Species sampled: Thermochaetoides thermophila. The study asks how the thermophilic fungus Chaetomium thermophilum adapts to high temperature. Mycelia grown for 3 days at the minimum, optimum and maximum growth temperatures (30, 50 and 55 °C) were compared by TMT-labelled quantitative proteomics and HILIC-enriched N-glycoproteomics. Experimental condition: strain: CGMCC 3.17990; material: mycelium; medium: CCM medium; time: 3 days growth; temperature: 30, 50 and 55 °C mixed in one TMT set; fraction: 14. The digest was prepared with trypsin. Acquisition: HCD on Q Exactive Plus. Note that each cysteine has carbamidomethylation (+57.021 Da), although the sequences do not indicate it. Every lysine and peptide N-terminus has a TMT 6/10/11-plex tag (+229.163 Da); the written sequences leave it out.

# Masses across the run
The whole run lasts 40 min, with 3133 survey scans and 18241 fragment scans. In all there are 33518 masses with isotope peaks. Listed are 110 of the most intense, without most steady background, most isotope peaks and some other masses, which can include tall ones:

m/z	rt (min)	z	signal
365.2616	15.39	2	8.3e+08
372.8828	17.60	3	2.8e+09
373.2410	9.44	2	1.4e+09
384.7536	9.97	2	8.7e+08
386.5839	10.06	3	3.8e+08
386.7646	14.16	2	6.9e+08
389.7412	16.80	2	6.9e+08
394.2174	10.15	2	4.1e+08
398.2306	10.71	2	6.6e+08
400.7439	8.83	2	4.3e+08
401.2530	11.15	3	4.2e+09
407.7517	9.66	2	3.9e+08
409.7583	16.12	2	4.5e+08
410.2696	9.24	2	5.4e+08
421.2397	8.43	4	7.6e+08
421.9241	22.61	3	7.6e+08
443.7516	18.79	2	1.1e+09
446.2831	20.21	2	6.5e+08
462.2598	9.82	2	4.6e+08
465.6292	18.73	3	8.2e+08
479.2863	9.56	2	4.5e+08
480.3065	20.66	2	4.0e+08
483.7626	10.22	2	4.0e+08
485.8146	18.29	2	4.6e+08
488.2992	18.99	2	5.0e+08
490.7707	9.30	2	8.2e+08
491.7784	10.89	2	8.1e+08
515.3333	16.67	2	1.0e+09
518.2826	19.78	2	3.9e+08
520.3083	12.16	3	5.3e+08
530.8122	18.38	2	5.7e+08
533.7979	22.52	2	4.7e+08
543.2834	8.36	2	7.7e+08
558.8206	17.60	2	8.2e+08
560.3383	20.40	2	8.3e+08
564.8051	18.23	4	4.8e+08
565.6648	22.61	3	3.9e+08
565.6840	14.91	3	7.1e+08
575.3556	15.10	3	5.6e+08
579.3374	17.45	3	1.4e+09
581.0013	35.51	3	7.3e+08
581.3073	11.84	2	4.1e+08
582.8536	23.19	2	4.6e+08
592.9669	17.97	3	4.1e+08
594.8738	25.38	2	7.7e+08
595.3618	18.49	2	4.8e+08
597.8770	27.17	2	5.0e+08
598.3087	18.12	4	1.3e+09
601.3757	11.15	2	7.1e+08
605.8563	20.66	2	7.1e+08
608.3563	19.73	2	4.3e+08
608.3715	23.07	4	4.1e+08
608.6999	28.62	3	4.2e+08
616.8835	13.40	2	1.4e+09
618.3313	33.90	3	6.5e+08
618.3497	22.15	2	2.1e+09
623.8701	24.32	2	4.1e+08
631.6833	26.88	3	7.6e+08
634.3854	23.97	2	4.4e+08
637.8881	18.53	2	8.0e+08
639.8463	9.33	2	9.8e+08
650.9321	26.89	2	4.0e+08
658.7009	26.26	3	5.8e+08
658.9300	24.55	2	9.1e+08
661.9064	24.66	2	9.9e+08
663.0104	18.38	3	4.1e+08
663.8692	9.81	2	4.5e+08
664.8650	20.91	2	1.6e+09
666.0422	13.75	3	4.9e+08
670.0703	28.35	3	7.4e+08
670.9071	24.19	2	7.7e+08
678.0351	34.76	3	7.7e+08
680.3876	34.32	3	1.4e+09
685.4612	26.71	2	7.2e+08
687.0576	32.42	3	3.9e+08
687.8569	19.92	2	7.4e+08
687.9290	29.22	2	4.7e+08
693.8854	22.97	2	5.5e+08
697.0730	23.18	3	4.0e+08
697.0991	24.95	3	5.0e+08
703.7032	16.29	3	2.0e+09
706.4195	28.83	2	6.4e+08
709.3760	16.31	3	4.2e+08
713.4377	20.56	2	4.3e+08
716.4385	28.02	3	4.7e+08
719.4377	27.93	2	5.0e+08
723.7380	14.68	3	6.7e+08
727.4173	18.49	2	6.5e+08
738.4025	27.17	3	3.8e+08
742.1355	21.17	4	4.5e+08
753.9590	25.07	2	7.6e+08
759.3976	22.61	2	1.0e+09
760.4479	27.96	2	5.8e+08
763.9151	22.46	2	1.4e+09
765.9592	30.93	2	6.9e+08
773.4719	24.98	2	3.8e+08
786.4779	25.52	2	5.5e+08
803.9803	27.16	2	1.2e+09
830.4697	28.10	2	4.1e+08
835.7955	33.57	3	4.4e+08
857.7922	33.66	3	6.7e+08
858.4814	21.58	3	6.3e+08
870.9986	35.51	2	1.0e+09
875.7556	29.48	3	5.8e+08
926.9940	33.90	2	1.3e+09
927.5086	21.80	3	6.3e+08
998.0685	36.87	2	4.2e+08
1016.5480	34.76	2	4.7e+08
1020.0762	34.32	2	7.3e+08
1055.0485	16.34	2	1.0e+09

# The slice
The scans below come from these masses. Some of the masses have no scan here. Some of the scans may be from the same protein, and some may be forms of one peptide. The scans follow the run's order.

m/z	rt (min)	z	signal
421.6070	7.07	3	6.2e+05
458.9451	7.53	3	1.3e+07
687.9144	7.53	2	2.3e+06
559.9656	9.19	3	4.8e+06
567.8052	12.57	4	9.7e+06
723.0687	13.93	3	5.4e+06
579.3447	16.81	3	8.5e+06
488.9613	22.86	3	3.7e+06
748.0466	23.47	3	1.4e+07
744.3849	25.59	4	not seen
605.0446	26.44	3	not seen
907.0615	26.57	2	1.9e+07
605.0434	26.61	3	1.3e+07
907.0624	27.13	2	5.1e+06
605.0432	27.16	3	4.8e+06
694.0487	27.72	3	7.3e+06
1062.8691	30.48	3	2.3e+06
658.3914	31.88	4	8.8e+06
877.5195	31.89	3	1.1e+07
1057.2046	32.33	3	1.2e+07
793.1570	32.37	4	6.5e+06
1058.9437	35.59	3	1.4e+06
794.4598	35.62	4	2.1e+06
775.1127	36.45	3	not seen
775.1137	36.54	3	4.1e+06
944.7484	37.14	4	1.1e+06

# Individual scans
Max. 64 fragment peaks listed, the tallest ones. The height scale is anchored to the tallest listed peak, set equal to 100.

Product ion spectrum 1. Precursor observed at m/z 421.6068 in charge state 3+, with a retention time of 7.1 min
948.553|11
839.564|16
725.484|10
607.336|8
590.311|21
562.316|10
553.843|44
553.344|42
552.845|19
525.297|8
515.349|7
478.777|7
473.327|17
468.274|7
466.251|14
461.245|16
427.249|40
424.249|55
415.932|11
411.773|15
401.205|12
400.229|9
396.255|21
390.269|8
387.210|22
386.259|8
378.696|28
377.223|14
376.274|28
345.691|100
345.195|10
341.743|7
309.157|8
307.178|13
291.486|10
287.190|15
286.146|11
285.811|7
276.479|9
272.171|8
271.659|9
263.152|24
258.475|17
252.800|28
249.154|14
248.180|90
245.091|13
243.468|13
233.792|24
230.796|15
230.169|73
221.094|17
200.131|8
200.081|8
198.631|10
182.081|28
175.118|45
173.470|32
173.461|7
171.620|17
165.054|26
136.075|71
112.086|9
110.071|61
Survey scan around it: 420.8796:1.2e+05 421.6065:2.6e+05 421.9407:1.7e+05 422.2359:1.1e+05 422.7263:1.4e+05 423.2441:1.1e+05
Peptide call: GHPPLKR
ID confidence: 0.85
Runners-up: something unlisted [0.15]
Explained peaks: 110.07 is imm. H | 112.09 is imm. R-NH3 | 175.12 is y1 | 230.17 is intact tag | 287.19 is b1 | 396.26 is a2 | 411.77 is y5-NH3++ | 415.93 is precursor-NH3+++ | 424.25 is b2 | 515.35 is y2-NH3 | 725.48 is y4-NH3 | 839.56 is y5

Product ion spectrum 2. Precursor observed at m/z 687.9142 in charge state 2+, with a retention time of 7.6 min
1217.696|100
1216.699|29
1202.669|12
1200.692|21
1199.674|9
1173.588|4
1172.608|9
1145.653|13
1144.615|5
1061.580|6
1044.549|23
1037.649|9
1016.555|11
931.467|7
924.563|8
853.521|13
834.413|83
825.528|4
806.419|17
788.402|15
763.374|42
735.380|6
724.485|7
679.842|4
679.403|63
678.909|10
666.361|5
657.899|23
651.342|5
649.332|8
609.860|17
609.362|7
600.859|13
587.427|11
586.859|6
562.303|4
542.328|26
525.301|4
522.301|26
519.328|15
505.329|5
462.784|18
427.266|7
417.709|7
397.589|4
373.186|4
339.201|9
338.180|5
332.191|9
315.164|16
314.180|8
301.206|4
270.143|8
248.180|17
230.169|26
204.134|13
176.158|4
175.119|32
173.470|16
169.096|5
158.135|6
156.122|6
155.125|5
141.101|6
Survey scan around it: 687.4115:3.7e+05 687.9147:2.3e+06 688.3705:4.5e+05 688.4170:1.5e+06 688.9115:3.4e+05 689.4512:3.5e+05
Peptide call: KHEAIYR
ID confidence: 0.99
Runners-up: none
Explained peaks: 175.12 is y1 | 230.17 is intact tag | 338.18 is y2 | 462.78 is b4++ | 519.33 is b5++ | 522.30 is y4 | 587.43 is b1 | 600.86 is b6++ | 651.34 is y5 | 678.91 is precursor-H2O++ | 679.40 is precursor-NH3++ | 724.49 is b2 | 788.40 is y6 | 825.53 is a3 | 853.52 is b3 | 924.56 is b4 | 1037.65 is b5

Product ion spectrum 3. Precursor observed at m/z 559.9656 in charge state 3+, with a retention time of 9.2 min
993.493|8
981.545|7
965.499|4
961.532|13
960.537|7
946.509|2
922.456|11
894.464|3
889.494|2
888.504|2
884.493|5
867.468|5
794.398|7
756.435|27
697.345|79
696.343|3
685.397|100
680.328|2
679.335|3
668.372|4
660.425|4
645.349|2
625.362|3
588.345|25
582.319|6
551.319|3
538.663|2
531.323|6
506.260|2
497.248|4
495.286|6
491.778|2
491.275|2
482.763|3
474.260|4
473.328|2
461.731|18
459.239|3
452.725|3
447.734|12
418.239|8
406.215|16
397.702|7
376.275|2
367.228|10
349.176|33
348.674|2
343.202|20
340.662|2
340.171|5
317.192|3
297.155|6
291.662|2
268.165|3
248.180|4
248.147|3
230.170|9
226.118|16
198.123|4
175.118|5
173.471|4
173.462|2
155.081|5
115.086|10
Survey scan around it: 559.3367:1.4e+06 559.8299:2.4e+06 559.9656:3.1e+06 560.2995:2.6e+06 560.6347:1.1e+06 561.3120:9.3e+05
Peptide call: HQSDPQAPGLTAAR
ID confidence: 0.99
Runners-up: none
Explained peaks: 155.08 is PG internal | 175.12 is y1 | 198.12 is PQ-CO internal | 226.12 is PQ internal | 230.17 is intact tag | 248.15 is b2++ | 268.17 is PGL internal | 291.66 is b3++ | 297.16 is PQA internal | 317.19 is y3 | 340.17 is b4-H2O++ | 340.66 is b4-NH3++ | 343.20 is y7++ | 349.18 is b4++ | 367.23 is b1 | 397.70 is b5++ | 418.24 is y4 | 452.73 is b6-H2O++ | 461.73 is b6++ | 482.76 is y10-NH3++ | 491.28 is y10++ | 491.78 is y10++ isotope | 495.29 is b2 | 497.25 is b7++ | 531.32 is y5 | 582.32 is b3 | 588.35 is y6 | 668.37 is y7-NH3 | 679.34 is b4-H2O | 685.40 is y7 | 697.35 is b4 | 756.44 is y8 | 794.40 is b5 | 867.47 is y9-NH3 | 884.49 is y9 | 894.46 is a6 | 922.46 is b6 | 965.50 is a7 | 981.55 is y10 | 993.49 is b7

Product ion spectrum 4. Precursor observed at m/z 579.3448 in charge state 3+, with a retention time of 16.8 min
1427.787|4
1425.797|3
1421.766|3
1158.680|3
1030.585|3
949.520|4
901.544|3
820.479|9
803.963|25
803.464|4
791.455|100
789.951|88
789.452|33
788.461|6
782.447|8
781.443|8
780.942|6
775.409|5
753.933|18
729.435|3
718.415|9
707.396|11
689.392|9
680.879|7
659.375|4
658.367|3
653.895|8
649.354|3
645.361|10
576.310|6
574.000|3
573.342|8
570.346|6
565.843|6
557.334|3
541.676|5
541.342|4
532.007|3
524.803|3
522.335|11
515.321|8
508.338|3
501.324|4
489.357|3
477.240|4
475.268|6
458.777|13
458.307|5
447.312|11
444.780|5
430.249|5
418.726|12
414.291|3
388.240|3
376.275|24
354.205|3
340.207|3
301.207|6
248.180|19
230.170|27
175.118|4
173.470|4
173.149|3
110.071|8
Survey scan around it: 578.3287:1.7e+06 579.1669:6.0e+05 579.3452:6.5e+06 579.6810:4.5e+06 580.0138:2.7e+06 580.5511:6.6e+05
Peptide call: AEKELEMAK
ID confidence: 0.99
Runners-up: none
Explained peaks: 230.17 is intact tag | 301.21 is b1 | 354.21 is y4++ | 376.28 is y1 | 430.25 is b2 | 447.31 is y2 | 458.78 is b4++ | 475.27 is y6++ | 515.32 is b5++ | 573.34 is precursor-H2O+++ | 645.36 is b7++ | 653.90 is y7++ | 680.88 is b8++ | 707.40 is y4 | 718.42 is y8++ | 729.44 is EKEL internal | 820.48 is y5 | 949.52 is y6 | 1158.68 is b6

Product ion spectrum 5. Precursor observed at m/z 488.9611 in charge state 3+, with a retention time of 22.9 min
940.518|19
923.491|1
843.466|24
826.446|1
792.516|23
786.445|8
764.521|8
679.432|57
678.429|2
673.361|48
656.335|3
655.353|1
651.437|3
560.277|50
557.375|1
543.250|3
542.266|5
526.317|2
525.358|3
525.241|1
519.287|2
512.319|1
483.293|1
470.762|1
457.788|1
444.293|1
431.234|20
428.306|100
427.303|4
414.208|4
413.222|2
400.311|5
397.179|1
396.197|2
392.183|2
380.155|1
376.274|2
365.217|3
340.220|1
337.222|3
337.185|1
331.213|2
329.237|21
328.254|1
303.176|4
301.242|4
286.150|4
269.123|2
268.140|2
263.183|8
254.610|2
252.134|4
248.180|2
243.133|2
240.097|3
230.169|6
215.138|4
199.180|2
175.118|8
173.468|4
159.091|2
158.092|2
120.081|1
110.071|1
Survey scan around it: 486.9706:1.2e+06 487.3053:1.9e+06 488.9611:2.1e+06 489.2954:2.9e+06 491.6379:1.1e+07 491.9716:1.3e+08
Peptide call: VVPPGLLEQQR
ID confidence: 0.99
Runners-up: none
Explained peaks: 158.09 is y1-NH3 | 175.12 is y1 | 215.14 is LE-CO internal | 230.17 is intact tag | 243.13 is LE internal | 252.13 is PPG internal | 286.15 is y2-NH3 | 301.24 is a1 | 303.18 is y2 | 329.24 is b1 | 337.19 is y5++ | 365.22 is PPGL internal | 400.31 is a2 | 413.22 is y3-H2O | 414.21 is y3-NH3 | 428.31 is b2 | 431.23 is y3 | 470.76 is y8++ | 519.29 is y9++ | 525.36 is b3 | 542.27 is y4-H2O | 543.25 is y4-NH3 | 560.28 is y4 | 651.44 is a5 | 655.35 is y5-H2O | 656.34 is y5-NH3 | 673.36 is y5 | 679.43 is b5 | 764.52 is a6 | 786.45 is y6 | 792.52 is b6 | 826.45 is y7-NH3 | 843.47 is y7 | 923.49 is y8-NH3 | 940.52 is y8

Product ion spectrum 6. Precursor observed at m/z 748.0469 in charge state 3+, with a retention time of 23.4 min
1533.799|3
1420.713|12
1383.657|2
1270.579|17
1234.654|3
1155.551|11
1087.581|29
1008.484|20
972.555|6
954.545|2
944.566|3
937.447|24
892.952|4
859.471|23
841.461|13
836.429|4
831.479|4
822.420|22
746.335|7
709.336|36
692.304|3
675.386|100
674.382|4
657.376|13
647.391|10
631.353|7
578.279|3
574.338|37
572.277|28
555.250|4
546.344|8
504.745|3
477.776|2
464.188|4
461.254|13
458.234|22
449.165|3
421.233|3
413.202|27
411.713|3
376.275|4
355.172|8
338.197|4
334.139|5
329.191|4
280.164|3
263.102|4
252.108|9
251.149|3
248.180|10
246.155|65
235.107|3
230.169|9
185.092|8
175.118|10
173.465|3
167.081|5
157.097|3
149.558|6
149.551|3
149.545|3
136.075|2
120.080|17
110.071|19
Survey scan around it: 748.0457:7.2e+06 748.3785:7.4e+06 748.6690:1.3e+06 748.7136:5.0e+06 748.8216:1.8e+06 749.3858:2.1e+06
Peptide call: GSSLTPSIDFADIHNPDAR
ID confidence: 0.99
Runners-up: none
Explained peaks: 110.07 is imm. H | 120.08 is imm. F | 157.10 is PS-CO internal | 167.08 is PS-H2O internal | 175.12 is y1 | 185.09 is PS internal | 230.17 is intact tag | 235.11 is DF-CO internal | 246.16 is y2 | 251.15 is IH internal | 252.11 is HN internal | 263.10 is DF internal | 334.14 is DFA internal | 355.17 is y6++ | 411.71 is y7++ | 413.20 is PSID internal | 449.17 is DFAD internal | 458.23 is y4 | 461.25 is b3 | 464.19 is HNPD internal | 504.75 is y9++ | 546.34 is a4 | 555.25 is y5-NH3 | 572.28 is y5 | 574.34 is b4 | 578.28 is y10++ | 647.39 is a5 | 657.38 is b5-H2O | 675.39 is b5 | 692.30 is y6-NH3 | 709.34 is y6 | 822.42 is y7 | 831.48 is a7 | 841.46 is b7-H2O | 859.47 is b7 | 892.95 is b15++ | 937.45 is y8 | 954.55 is b8-H2O | 972.56 is b8 | 1008.48 is y9 | 1087.58 is b9 | 1155.55 is y10 | 1234.65 is b10 | 1270.58 is y11 | 1383.66 is y12 | 1420.71 is b12 | 1533.80 is b13

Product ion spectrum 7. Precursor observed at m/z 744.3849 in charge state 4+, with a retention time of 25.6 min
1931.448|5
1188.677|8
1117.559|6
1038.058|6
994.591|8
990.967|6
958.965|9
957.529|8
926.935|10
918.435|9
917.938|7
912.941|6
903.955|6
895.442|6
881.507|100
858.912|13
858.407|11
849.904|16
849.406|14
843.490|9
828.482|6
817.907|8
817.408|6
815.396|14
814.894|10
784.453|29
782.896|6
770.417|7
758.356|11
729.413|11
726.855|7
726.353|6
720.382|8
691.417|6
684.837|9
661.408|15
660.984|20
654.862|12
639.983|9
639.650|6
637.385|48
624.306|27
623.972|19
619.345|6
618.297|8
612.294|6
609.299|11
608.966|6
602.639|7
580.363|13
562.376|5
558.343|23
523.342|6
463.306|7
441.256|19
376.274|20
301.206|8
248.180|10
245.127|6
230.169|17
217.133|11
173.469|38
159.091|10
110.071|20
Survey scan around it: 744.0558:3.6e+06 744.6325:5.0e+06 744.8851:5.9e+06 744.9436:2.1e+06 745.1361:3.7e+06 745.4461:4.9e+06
Peptide call: AGTVWVNCHNM(+15.99)LSHQLPFGGFK
ID confidence: 0.99
Runners-up: none
Explained peaks: 110.07 is imm. H | 159.09 is imm. W | 217.13 is PF-CO internal | 230.17 is intact tag | 245.13 is PF internal | 301.21 is b1 | 376.27 is y1 | 441.26 is y6++ | 523.34 is y2 | 558.34 is b4 | 580.36 is y3 | 618.30 is b14+++ | 637.39 is y4 | 660.98 is b15+++ | 684.84 is b10++ | 758.36 is b11++ | 784.45 is y5 | 814.89 is b12++ | 815.40 is b12++ isotope | 843.49 is b6 | 849.41 is b13-H2O++ | 849.90 is b13-NH3++ | 858.41 is b13++ | 858.91 is b13++ isotope | 881.51 is y6 | 917.94 is b14-H2O++ | 918.44 is b14-NH3++ | 926.94 is b14++ | 957.53 is b7 | 990.97 is b15++ | 994.59 is y7 | 1117.56 is b8
Likely also present: ALEWVPTSK, 2+, precursor 744.94. Ions: 463.31 is y2 | 661.41 is y4 | 729.41 is b4 | 828.48 is b5 | 1188.68 is y8

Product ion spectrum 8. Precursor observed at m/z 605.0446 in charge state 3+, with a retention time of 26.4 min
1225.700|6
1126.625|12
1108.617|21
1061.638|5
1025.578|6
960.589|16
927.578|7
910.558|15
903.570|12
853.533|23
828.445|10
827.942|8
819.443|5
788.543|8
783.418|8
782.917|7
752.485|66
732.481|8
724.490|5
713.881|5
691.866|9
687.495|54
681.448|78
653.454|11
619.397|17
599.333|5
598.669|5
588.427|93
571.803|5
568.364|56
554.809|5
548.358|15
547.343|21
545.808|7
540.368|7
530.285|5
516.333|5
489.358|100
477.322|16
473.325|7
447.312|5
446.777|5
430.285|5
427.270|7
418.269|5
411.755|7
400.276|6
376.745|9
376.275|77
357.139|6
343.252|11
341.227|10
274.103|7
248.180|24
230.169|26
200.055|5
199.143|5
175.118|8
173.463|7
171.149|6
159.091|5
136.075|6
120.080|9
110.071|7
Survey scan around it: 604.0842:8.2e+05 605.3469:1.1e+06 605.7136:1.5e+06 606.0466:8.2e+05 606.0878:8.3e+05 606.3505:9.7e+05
Peptide call: IGPALATGN(+0.98)TVVLK
ID confidence: 0.99
Runners-up: none
Explained peaks: 171.15 is VV-CO internal | 199.14 is VV internal | 230.17 is intact tag | 274.10 is TGN(+0.98) internal | 343.25 is b1 | 376.28 is y1 | 400.28 is b2 | 489.36 is y2 | 540.37 is a4 | 568.36 is b4 | 588.43 is y3 | 653.45 is a5 | 681.45 is b5 | 687.50 is y4 | 724.49 is a6 | 752.49 is b6 | 788.54 is y5 | 853.53 is b7 | 903.57 is y6 | 910.56 is b8 | 960.59 is y7 | 1025.58 is b9 | 1061.64 is y8 | 1108.62 is b10-H2O | 1126.63 is b10 | 1225.70 is b11

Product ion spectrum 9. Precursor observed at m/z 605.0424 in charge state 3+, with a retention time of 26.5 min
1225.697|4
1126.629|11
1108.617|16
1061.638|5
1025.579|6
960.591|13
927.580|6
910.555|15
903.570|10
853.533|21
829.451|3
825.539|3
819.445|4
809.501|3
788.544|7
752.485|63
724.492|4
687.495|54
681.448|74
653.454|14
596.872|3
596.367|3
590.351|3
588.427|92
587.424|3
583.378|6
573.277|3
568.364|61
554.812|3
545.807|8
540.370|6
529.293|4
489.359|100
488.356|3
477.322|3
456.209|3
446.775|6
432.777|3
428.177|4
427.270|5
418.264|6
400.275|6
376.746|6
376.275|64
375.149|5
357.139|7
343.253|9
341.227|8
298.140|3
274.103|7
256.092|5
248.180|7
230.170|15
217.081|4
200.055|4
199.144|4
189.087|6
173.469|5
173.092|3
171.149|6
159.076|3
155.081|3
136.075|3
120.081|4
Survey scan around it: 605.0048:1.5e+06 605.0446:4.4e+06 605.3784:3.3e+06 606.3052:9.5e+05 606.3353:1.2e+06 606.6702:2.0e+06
The same precursor as scan 8 and at about the same time. The peaks in common include that scan's y1, y2, y3, y4, y5, y6, y7 and y8.
Peptide call: IGPALATGN(+0.98)TVVLK
ID confidence: 0.99
Runners-up: none
Explained peaks: 155.08 is GP internal | 159.08 is TG internal | 171.15 is VV-CO internal | 173.09 is AT internal | 189.09 is N(+0.98)T-CO internal | 199.14 is VV internal | 217.08 is N(+0.98)T internal | 230.17 is intact tag | 256.09 is TGN(+0.98)-H2O internal | 274.10 is TGN(+0.98) internal | 343.25 is b1 | 375.15 is TGN(+0.98)T internal | 376.28 is y1 | 400.28 is b2 | 489.36 is y2 | 540.37 is a4 | 568.36 is b4 | 588.43 is y3 | 653.45 is a5 | 681.45 is b5 | 687.50 is y4 | 724.49 is a6 | 752.49 is b6 | 788.54 is y5 | 825.54 is a7 | 853.53 is b7 | 903.57 is y6 | 910.56 is b8 | 960.59 is y7 | 1025.58 is b9 | 1061.64 is y8 | 1108.62 is b10-H2O | 1126.63 is b10 | 1225.70 is b11

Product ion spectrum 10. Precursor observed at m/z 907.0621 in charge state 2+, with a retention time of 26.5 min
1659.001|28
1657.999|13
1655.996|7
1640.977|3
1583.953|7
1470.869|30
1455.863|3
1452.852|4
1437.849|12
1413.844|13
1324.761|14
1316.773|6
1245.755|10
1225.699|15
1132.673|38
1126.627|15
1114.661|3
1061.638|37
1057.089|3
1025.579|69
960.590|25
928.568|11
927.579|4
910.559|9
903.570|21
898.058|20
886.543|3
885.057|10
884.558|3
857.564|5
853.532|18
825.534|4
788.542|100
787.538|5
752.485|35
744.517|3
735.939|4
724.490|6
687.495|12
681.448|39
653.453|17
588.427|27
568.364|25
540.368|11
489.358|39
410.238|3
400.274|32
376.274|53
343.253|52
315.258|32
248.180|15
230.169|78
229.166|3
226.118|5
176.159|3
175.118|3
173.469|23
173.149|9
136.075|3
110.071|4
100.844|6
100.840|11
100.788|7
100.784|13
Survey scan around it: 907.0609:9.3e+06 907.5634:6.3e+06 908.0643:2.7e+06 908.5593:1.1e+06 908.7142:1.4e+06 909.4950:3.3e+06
Same neutral mass as scan 8, in a different charge state and at about the same time. Recurring here: that scan's y1, y2, y3, y4, y5, y6, y7 and y8.
Peptide call: IGPALATGN(+0.98)TVVLK
ID confidence: 0.99
Runners-up: none
Explained peaks: 226.12 is GPA internal | 230.17 is intact tag | 315.26 is a1 | 343.25 is b1 | 376.27 is y1 | 400.27 is b2 | 489.36 is y2 | 540.37 is a4 | 568.36 is b4 | 588.43 is y3 | 653.45 is a5 | 681.45 is b5 | 687.50 is y4 | 724.49 is a6 | 735.94 is y13++ | 752.49 is b6 | 788.54 is y5 | 825.53 is a7 | 853.53 is b7 | 886.54 is y6-NH3 | 898.06 is precursor-H2O++ | 903.57 is y6 | 910.56 is b8 | 960.59 is y7 | 1025.58 is b9 | 1061.64 is y8 | 1114.66 is y9-H2O | 1126.63 is b10 | 1132.67 is y9 | 1225.70 is b11 | 1245.76 is y10 | 1324.76 is b12 | 1413.84 is y12 | 1437.85 is b13 | 1452.85 is y13-H2O | 1470.87 is y13

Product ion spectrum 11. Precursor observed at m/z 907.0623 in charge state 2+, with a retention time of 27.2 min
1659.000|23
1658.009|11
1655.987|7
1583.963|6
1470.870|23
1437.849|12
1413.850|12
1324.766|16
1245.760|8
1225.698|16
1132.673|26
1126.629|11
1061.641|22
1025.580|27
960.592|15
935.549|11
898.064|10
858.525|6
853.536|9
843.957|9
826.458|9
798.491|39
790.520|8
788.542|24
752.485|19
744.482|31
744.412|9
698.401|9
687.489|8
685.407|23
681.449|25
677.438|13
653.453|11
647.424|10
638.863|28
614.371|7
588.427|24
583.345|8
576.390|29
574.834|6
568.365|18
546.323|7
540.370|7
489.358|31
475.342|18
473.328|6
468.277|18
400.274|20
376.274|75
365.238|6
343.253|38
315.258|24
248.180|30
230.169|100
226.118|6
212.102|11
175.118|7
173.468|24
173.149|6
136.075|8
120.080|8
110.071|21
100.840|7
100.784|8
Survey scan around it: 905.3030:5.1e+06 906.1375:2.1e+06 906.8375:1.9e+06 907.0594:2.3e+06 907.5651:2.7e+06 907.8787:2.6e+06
The same precursor as scan 10. Shared peaks include scan 10's y4, y5, y7, y8, y9, y10, y12 and y13.
Peptide call: IGPALATGN(+0.98)TVVLK
ID confidence: 0.98
Runners-up: none
Explained peaks: 226.12 is GPA internal | 230.17 is intact tag | 315.26 is a1 | 343.25 is b1 | 376.27 is y1 | 400.27 is b2 | 489.36 is y2 | 540.37 is a4 | 568.37 is b4 | 588.43 is y3 | 653.45 is a5 | 681.45 is b5 | 687.49 is y4 | 752.49 is b6 | 788.54 is y5 | 853.54 is b7 | 898.06 is precursor-H2O++ | 960.59 is y7 | 1025.58 is b9 | 1061.64 is y8 | 1126.63 is b10 | 1132.67 is y9 | 1225.70 is b11 | 1245.76 is y10 | 1324.77 is b12 | 1413.85 is y12 | 1437.85 is b13 | 1470.87 is y13

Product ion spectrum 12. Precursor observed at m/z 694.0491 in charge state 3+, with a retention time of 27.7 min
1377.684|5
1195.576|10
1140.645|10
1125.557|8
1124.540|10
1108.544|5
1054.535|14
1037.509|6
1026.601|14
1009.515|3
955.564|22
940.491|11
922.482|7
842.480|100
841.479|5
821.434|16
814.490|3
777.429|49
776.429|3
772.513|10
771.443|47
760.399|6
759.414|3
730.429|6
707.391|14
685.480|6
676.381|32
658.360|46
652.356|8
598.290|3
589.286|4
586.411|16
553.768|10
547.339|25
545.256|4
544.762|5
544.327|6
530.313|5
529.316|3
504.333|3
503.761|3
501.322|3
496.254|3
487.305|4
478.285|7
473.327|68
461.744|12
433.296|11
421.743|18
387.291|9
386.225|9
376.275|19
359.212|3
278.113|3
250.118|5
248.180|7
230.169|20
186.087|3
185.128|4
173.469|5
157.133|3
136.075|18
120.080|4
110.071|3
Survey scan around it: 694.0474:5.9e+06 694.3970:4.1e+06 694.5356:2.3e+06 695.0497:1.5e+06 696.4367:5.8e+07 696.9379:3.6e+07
Peptide call: not identified

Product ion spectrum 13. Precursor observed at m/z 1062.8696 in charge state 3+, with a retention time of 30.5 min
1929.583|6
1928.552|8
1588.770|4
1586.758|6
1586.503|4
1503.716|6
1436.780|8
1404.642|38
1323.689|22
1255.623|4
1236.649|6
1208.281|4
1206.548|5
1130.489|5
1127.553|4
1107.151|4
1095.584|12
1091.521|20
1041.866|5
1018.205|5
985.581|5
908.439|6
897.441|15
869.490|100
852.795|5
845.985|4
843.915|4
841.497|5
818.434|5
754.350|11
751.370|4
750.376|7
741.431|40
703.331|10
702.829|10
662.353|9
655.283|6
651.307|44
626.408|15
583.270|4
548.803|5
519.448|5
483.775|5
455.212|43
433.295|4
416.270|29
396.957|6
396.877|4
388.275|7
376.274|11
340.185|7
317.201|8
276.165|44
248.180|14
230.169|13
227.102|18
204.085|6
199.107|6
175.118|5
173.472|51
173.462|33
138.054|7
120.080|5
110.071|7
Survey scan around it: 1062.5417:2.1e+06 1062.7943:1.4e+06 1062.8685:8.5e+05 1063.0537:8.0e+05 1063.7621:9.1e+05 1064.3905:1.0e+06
Peptide call: SVPLDQPELDLVM(+15.99)VPTDGHFVPYDTR via the M+1 peak
ID confidence: 0.99
Runners-up: none
Explained peaks: 110.07 is imm. H | 120.08 is imm. F | 175.12 is y1 | 199.11 is PT internal | 227.10 is PE internal | 230.17 is intact tag | 276.17 is y2 | 317.20 is b1 | 340.19 is PEL internal | 388.28 is a2 | 416.27 is b2 | 455.21 is PELD internal | 626.41 is b4 | 651.31 is y5 | 655.28 is PTDGHF internal | 702.83 is y12++ | 703.33 is y12++ isotope | 741.43 is b5 | 750.38 is y6 | 841.50 is a6 | 869.49 is b6 | 897.44 is y7 | 1091.52 is y9 | 1095.58 is b8 | 1206.55 is y10 | 1323.69 is b10 | 1404.64 is y12 | 1436.78 is b11 | 1503.72 is y13 | 1586.76 is y14-CH4SO

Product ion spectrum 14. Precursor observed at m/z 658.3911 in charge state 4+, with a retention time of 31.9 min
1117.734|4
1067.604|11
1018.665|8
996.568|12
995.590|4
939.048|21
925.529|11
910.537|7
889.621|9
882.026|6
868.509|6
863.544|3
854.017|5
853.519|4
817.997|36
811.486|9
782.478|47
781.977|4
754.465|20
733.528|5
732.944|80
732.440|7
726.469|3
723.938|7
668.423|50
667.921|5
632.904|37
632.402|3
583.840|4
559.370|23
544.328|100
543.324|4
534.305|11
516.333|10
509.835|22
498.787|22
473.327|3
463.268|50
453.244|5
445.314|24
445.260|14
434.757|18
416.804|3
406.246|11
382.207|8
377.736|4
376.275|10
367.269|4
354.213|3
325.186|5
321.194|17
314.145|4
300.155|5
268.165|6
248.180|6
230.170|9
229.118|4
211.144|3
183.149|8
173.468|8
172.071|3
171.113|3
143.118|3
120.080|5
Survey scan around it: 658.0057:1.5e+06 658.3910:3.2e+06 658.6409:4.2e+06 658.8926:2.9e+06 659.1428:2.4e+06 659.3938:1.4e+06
Peptide call: GGTVPLGGGAAVEAFVEGVKK
ID confidence: 0.99
Runners-up: none
Explained peaks: 120.08 is imm. F | 143.12 is LG-CO internal | 171.11 is LG internal | 172.07 is GGG internal | 183.15 is PL-CO internal | 211.14 is PL internal | 229.12 is VE internal | 230.17 is intact tag | 268.17 is PLG internal | 300.16 is AVE internal | 325.19 is PLGG internal | 367.27 is y2++ | 376.28 is y1 | 382.21 is PLGGG internal | 416.80 is y3++ | 445.26 is b3 | 445.31 is y4++ | 453.24 is PLGGGA internal | 509.84 is y5++ | 516.33 is a4 | 544.33 is b4 | 559.37 is y6++ | 632.90 is y7++ | 668.42 is y8++ | 723.94 is y9-H2O++ | 726.47 is a6 | 732.94 is y9++ | 733.53 is y2 | 754.47 is b6 | 782.48 is y10++ | 811.49 is b7 | 818.00 is y11++ | 853.52 is y12++ | 854.02 is y12++ isotope | 868.51 is b8 | 882.03 is y13++ | 889.62 is y4 | 910.54 is y14++ | 925.53 is b9 | 939.05 is y15++ | 995.59 is y16++ | 996.57 is b10 | 1018.67 is y5 | 1067.60 is b11 | 1117.73 is y6

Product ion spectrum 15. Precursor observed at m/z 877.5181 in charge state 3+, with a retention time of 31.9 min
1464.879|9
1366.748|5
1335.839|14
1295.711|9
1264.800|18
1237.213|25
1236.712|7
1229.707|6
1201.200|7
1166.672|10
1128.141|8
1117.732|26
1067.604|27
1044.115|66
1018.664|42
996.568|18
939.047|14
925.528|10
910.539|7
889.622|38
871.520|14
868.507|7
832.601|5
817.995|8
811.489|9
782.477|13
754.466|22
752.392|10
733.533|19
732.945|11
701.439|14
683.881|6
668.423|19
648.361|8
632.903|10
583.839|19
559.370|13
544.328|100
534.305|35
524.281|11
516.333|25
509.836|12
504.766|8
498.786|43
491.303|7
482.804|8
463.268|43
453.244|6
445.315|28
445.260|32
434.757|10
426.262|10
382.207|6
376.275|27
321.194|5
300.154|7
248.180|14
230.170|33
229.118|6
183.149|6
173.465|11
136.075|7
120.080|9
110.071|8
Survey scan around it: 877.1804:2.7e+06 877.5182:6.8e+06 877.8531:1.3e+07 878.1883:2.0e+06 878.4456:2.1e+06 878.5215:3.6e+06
The same neutral mass as scan 14, in a different charge state and at about the same time. The peaks in common include scan 14's y6++, y7++, y8++, y9++, y10++, y11++, y14++ and y15++.
Peptide call: GGTVPLGGGAAVEAFVEGVKK
ID confidence: 0.99
Runners-up: none
Explained peaks: 120.08 is imm. F | 229.12 is VE internal | 230.17 is intact tag | 300.15 is AVE internal | 376.28 is y1 | 382.21 is PLGGG internal | 445.26 is b3 | 445.32 is y4++ | 453.24 is PLGGGA internal | 509.84 is y5++ | 516.33 is a4 | 544.33 is b4 | 559.37 is y6++ | 632.90 is y7++ | 668.42 is y8++ | 732.95 is y9++ | 733.53 is y2 | 754.47 is b6 | 782.48 is y10++ | 811.49 is b7 | 818.00 is y11++ | 832.60 is y3 | 868.51 is b8 | 871.52 is precursor-H2O+++ | 889.62 is y4 | 910.54 is y14++ | 925.53 is b9 | 939.05 is y15++ | 996.57 is b10 | 1018.66 is y5 | 1044.12 is y17++ | 1067.60 is b11 | 1117.73 is y6 | 1128.14 is b20++ | 1166.67 is b12 | 1264.80 is y7 | 1295.71 is b13 | 1335.84 is y8 | 1366.75 is b14 | 1464.88 is y9

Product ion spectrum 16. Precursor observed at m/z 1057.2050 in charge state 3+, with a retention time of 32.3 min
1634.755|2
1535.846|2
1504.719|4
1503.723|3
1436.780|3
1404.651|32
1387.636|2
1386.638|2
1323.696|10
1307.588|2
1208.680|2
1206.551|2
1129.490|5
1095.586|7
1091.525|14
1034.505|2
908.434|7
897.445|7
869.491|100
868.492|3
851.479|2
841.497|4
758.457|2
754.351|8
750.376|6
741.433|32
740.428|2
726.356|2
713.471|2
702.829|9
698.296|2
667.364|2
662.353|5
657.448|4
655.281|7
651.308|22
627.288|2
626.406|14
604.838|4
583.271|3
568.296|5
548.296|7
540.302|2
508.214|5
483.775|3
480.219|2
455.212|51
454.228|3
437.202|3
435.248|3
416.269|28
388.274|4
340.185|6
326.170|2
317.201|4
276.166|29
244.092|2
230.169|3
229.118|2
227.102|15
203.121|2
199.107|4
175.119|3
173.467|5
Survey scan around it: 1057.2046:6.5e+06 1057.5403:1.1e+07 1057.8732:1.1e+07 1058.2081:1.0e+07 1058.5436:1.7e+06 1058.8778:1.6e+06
Peptide call: SVPLDQPELDLVMVPTDGHFVPYDTR
ID confidence: 0.99
Runners-up: none
Explained peaks: 175.12 is y1 | 199.11 is PT internal | 227.10 is PE internal | 229.12 is LD internal | 230.17 is intact tag | 244.09 is DQ internal | 276.17 is y2 | 317.20 is b1 | 326.17 is PLD internal | 340.19 is PEL internal | 388.27 is a2 | 416.27 is b2 | 454.23 is PLDQ internal | 455.21 is PELD internal | 508.21 is PTDGH internal | 568.30 is PELDL internal | 626.41 is b4 | 651.31 is y5 | 655.28 is PTDGHF internal | 667.36 is PELDLV internal | 702.83 is y12++ | 741.43 is b5 | 750.38 is y6 | 841.50 is a6 | 851.48 is b6-H2O | 869.49 is b6 | 897.45 is y7 | 1034.51 is y8 | 1091.53 is y9 | 1095.59 is b8 | 1206.55 is y10 | 1208.68 is b9 | 1307.59 is y11 | 1323.70 is b10 | 1386.64 is y12-H2O | 1387.64 is y12-NH3 | 1404.65 is y12 | 1436.78 is b11 | 1503.72 is y13 | 1504.72 is y13 isotope | 1535.85 is b12 | 1634.76 is y14

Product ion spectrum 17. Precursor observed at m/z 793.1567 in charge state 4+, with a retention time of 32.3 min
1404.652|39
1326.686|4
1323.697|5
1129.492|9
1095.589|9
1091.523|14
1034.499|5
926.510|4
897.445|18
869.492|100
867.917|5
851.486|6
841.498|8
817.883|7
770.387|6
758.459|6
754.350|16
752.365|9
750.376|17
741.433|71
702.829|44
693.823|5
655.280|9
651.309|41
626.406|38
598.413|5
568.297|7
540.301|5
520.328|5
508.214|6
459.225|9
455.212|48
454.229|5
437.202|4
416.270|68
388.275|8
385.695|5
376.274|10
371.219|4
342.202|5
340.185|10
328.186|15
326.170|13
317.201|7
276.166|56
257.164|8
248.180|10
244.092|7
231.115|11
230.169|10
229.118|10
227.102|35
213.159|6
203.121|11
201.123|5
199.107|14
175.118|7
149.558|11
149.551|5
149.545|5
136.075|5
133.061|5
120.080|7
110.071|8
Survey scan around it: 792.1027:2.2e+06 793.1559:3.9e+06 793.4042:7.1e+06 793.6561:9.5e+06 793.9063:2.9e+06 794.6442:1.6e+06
Same neutral mass as scan 16, at another charge and at about the same time. The peaks in common include scan 16's y2, y5, y6, y7, y8, y9, y12 and y12++.
Peptide call: SVPLDQPELDLVMVPTDGHFVPYDTR
ID confidence: 0.99
Runners-up: none
Explained peaks: 110.07 is imm. H | 120.08 is imm. F | 136.08 is imm. Y | 175.12 is y1 | 199.11 is PT internal | 201.12 is LD-CO internal | 203.12 is VM-CO internal | 213.16 is LV internal | 227.10 is PE internal | 229.12 is LD internal | 230.17 is intact tag | 231.12 is VM internal | 244.09 is DQ internal | 276.17 is y2 | 317.20 is b1 | 326.17 is PLD internal | 328.19 is DLV internal | 340.19 is PEL internal | 342.20 is LDL internal | 388.28 is a2 | 416.27 is b2 | 454.23 is PLDQ internal | 455.21 is PELD internal | 459.23 is DLVM internal | 508.21 is PTDGH internal | 568.30 is PELDL internal | 598.41 is a4 | 626.41 is b4 | 651.31 is y5 | 655.28 is PTDGHF internal | 693.82 is y12-H2O++ | 702.83 is y12++ | 741.43 is b5 | 750.38 is y6 | 752.37 is y13++ | 817.88 is y14++ | 841.50 is a6 | 851.49 is b6-H2O | 869.49 is b6 | 897.45 is y7 | 1034.50 is y8 | 1091.52 is y9 | 1095.59 is b8 | 1323.70 is b10 | 1404.65 is y12

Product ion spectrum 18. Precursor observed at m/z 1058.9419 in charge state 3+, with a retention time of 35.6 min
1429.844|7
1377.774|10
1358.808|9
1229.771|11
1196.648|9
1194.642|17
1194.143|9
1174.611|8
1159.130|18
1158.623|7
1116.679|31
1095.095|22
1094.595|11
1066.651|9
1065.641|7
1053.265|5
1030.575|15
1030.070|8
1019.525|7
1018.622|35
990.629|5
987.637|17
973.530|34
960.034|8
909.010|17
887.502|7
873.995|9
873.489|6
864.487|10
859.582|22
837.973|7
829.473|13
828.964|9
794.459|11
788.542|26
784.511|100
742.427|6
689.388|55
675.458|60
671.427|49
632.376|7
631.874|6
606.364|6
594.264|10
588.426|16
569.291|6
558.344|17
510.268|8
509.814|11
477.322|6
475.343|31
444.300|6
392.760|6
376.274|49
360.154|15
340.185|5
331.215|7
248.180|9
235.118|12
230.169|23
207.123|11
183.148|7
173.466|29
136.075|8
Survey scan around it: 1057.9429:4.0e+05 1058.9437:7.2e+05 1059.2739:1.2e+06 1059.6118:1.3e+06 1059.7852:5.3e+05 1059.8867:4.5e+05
Peptide call: TINIIPHPFDPLSAAEIEQAISIVK
ID confidence: 0.99
Runners-up: none
Explained peaks: 207.12 is PH-CO internal | 230.17 is intact tag | 235.12 is PH internal | 331.22 is b1 | 360.15 is PFD internal | 376.27 is y1 | 444.30 is b2 | 475.34 is y2 | 509.81 is b7++ | 558.34 is b3 | 569.29 is PLSAAE internal | 588.43 is y3 | 594.26 is PHPFD internal | 631.87 is b9++ | 632.38 is b9++ isotope | 671.43 is b4 | 675.46 is y4 | 689.39 is b10++ | 742.43 is y12-NH3++ | 784.51 is b5 | 788.54 is y5 | 794.46 is b12++ | 828.96 is b13-H2O++ | 837.97 is b13++ | 859.58 is y6 | 864.49 is b14-H2O++ | 873.49 is b14++ | 874.00 is b14++ isotope | 909.01 is b15++ | 973.53 is b16++ | 987.64 is y7 | 990.63 is a7 | 1018.62 is b7 | 1030.07 is b17++ | 1030.58 is y17++ | 1053.27 is precursor-NH3+++ | 1094.60 is b18++ | 1095.10 is b18++ isotope | 1116.68 is y8 | 1158.62 is b19++ | 1159.13 is b19++ isotope | 1194.14 is b20++ | 1194.64 is b20++ isotope | 1229.77 is y9 | 1358.81 is y10 | 1377.77 is b10 | 1429.84 is y11

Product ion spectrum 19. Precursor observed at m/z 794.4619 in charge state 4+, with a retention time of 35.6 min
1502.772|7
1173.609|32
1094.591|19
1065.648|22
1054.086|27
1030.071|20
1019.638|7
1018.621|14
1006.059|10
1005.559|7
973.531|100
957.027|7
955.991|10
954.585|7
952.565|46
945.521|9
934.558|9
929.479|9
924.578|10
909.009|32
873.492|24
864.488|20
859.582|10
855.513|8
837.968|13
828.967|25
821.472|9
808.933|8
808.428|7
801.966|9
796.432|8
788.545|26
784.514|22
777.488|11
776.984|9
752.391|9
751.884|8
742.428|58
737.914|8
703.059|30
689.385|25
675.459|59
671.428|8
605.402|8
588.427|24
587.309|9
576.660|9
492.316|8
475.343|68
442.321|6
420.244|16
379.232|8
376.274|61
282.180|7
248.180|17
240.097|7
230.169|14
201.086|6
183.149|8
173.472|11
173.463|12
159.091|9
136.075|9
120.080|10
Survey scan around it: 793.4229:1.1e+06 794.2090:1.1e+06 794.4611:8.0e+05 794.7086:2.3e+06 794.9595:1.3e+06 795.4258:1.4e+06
Same neutral mass as scan 18, at another charge and at about the same time. The peaks in common include scan 18's b17++, b18++, y1, y2, y3, y4, y5 and y6.
Peptide call: TINIIPHPFDPLSAAEIEQAISIVK
ID confidence: 0.99
Runners-up: none
Explained peaks: 120.08 is imm. F | 201.09 is AE internal | 230.17 is intact tag | 376.27 is y1 | 475.34 is y2 | 588.43 is y3 | 671.43 is b4 | 675.46 is y4 | 689.39 is b10++ | 737.91 is b11++ | 742.43 is y12-NH3++ | 784.51 is b5 | 788.55 is y5 | 828.97 is b13-H2O++ | 837.97 is b13++ | 859.58 is y6 | 864.49 is b14-H2O++ | 873.49 is b14++ | 909.01 is b15++ | 973.53 is b16++ | 1018.62 is b7 | 1030.07 is b17++ | 1094.59 is b18++

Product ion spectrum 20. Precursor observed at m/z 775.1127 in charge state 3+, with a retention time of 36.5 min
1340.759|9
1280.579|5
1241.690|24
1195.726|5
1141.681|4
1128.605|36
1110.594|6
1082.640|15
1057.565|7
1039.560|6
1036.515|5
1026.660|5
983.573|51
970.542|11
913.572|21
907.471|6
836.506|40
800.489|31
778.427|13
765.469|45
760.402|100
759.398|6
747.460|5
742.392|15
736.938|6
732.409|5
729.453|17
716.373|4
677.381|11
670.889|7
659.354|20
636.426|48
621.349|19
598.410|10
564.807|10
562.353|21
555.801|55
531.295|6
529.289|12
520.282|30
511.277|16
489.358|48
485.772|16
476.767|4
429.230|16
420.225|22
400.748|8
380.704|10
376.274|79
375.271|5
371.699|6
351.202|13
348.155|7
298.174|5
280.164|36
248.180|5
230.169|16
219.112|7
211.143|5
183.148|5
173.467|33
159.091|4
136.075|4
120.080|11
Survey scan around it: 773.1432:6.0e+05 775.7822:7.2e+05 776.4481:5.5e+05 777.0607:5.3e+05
Peptide call: TAEQTPLSALVFAQ(+0.98)FIK
ID confidence: 0.99
Runners-up: none
Explained peaks: 120.08 is imm. F | 183.15 is PL-CO internal | 211.14 is PL internal | 219.11 is FA internal | 230.17 is intact tag | 280.16 is PLS-H2O internal | 298.17 is PLS internal | 348.16 is FAQ(+0.98) internal | 376.27 is y1 | 489.36 is y2 | 531.30 is b3 | 636.43 is y3 | 659.35 is b4 | 732.41 is a5 | 742.39 is b5-H2O | 747.46 is y4-H2O | 760.40 is b5 | 765.47 is y4 | 836.51 is y5 | 970.54 is b7 | 983.57 is y6 | 1039.56 is b8-H2O | 1057.57 is b8 | 1082.64 is y7 | 1110.59 is b9-H2O | 1128.61 is b9 | 1195.73 is y8 | 1241.69 is b10 | 1340.76 is b11

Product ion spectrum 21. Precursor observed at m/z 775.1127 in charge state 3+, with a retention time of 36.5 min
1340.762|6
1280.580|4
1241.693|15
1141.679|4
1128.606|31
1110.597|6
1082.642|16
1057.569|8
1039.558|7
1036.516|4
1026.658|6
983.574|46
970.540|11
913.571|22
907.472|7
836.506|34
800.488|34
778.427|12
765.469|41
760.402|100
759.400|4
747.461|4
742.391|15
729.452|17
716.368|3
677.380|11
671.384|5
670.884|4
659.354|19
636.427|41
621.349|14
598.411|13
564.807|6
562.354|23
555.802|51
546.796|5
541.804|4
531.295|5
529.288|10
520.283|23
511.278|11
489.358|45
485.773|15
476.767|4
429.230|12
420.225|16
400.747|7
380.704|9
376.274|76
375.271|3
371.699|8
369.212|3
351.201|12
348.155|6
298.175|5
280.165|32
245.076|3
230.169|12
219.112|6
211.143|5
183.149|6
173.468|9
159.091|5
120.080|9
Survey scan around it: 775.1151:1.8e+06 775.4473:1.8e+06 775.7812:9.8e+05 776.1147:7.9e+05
Same precursor as scan 20 and at about the same time. Recurring here: that scan's b11, y1, y2, y3, y4, y5, y6 and y7.
Peptide call: TAEQTPLSALVFAQ(+0.98)FIK
ID confidence: 0.99
Runners-up: none
Explained peaks: 120.08 is imm. F | 183.15 is PL-CO internal | 211.14 is PL internal | 219.11 is FA internal | 230.17 is intact tag | 280.17 is PLS-H2O internal | 298.18 is PLS internal | 348.16 is FAQ(+0.98) internal | 369.21 is PLSA internal | 376.27 is y1 | 489.36 is y2 | 531.30 is b3 | 636.43 is y3 | 659.35 is b4 | 742.39 is b5-H2O | 747.46 is y4-H2O | 760.40 is b5 | 765.47 is y4 | 836.51 is y5 | 970.54 is b7 | 983.57 is y6 | 1039.56 is b8-H2O | 1057.57 is b8 | 1082.64 is y7 | 1110.60 is b9-H2O | 1128.61 is b9 | 1241.69 is b10 | 1340.76 is b11

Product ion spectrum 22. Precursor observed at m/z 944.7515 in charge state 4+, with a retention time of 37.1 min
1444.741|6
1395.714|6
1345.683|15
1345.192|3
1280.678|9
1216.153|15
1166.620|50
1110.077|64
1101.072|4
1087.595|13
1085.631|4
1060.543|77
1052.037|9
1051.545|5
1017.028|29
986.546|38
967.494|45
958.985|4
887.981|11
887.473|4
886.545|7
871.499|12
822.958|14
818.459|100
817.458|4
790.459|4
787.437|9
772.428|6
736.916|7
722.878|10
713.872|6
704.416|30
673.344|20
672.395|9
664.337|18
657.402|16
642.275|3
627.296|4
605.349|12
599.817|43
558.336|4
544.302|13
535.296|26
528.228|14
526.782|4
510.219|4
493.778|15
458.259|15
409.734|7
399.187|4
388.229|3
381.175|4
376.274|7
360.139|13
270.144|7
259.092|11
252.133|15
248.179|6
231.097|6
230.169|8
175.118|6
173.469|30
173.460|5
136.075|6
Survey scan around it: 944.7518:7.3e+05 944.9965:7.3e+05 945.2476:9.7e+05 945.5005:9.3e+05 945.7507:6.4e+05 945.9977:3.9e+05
Peptide call: FEVVNPATEEVIVSVCEATEKDVDVAVAAAR
ID confidence: 0.99
Runners-up: none
Explained peaks: 175.12 is y1 | 230.17 is intact tag | 231.10 is TE internal | 252.13 is PAT-H2O internal | 259.09 is EE internal | 270.14 is PAT internal | 360.14 is TEE internal | 388.23 is y4 | 399.19 is PATE internal | 528.23 is PATEE internal | 558.34 is y6 | 605.35 is b3 | 627.30 is PATEEV internal | 657.40 is y7 | 672.40 is y11++ | 704.42 is b4 | 736.92 is y12++ | 772.43 is y8 | 787.44 is y13++ | 790.46 is a5 | 818.46 is b5 | 822.96 is y14++ | 871.50 is y9 | 887.47 is y15++ | 958.99 is y16-NH3++ | 967.49 is y16++ | 986.55 is b7 | 1017.03 is y17++ | 1051.55 is y18-H2O++ | 1052.04 is y18-NH3++ | 1060.54 is y18++ | 1087.60 is b8 | 1101.07 is y19-H2O++ | 1110.08 is y19++ | 1166.62 is y20++ | 1216.15 is y21++ | 1280.68 is y22++ | 1345.19 is y23++ | 1345.68 is b10 | 1444.74 is b11

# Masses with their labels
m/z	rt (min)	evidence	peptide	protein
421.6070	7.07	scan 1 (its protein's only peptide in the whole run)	GHPPLKR	Uncharacterized protein (G0S1M7) (rests on one peptide)
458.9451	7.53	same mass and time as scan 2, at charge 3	KHEAIYR	phosphoserine phosphatase (G0S137)
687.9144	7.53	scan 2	KHEAIYR	phosphoserine phosphatase (G0S137)
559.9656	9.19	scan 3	HQSDPQAPGLTAAR	non-specific serine/threonine protein kinase (G0S9A6)
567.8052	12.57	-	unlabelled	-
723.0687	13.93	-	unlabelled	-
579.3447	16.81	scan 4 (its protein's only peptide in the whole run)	AEKELEMAK	BAR domain-containing protein (G0SH76) (rests on one peptide)
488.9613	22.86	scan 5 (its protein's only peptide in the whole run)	VVPPGLLEQQR	Uncharacterized protein (G0SBM6) (rests on one peptide)
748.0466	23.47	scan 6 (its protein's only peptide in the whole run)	GSSLTPSIDFADIHNPDAR	Uncharacterized protein (G0S3C6) (rests on one peptide)
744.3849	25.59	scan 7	AGTVWVNCHNM(+15.99)LSHQLPFGGFK	aldehyde dehydrogenase (NAD(+)) (G0RYG1)
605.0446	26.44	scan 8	IGPALATGN(+0.98)TVVLK	aldehyde dehydrogenase (NAD(+)) (G0RYG1)
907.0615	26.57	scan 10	IGPALATGN(+0.98)TVVLK	aldehyde dehydrogenase (NAD(+)) (G0RYG1)
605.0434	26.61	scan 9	IGPALATGN(+0.98)TVVLK	aldehyde dehydrogenase (NAD(+)) (G0RYG1)
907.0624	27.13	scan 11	IGPALATGN(+0.98)TVVLK	aldehyde dehydrogenase (NAD(+)) (G0RYG1)
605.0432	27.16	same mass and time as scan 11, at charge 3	IGPALATGN(+0.98)TVVLK	aldehyde dehydrogenase (NAD(+)) (G0RYG1)
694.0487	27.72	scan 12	unlabelled	-
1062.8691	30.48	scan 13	SVPLDQPELDLVM(+15.99)VPTDGHFVPYDTR via the M+1 peak	Pru domain-containing protein (G0SCN9)
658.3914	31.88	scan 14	GGTVPLGGGAAVEAFVEGVKK	Pru domain-containing protein (G0SCN9)
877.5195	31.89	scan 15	GGTVPLGGGAAVEAFVEGVKK	Pru domain-containing protein (G0SCN9)
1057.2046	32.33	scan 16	SVPLDQPELDLVMVPTDGHFVPYDTR	Pru domain-containing protein (G0SCN9)
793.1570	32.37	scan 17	SVPLDQPELDLVMVPTDGHFVPYDTR	Pru domain-containing protein (G0SCN9)
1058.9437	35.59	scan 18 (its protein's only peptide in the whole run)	TINIIPHPFDPLSAAEIEQAISIVK	Amine oxidase (G0S964) (rests on one peptide)
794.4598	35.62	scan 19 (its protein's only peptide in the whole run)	TINIIPHPFDPLSAAEIEQAISIVK	Amine oxidase (G0S964) (rests on one peptide)
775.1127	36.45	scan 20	TAEQTPLSALVFAQ(+0.98)FIK	aldehyde dehydrogenase (NAD(+)) (G0RYG1)
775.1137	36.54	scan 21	TAEQTPLSALVFAQ(+0.98)FIK	aldehyde dehydrogenase (NAD(+)) (G0RYG1)
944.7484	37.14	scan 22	FEVVNPATEEVIVSVCEATEKDVDVAVAAAR	aldehyde dehydrogenase (NAD(+)) (G0RYG1)

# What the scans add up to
- Scans 7, 8, 9, 10, 11, 20, 21 and 22: 4 peptides of aldehyde dehydrogenase (NAD(+)) (CTHT_0006570, G0RYG1, Chaetomium thermophilum). These scans cover residues 130-160, 269-299 and 538-559 of its 590 residues.
- Scans 13, 14, 15, 16 and 17: 2 peptides of Pru domain-containing protein (CTHT_0057900, G0SCN9, Chaetomium thermophilum). These scans cover residues 51-76 and 372-392 of its 400 residues.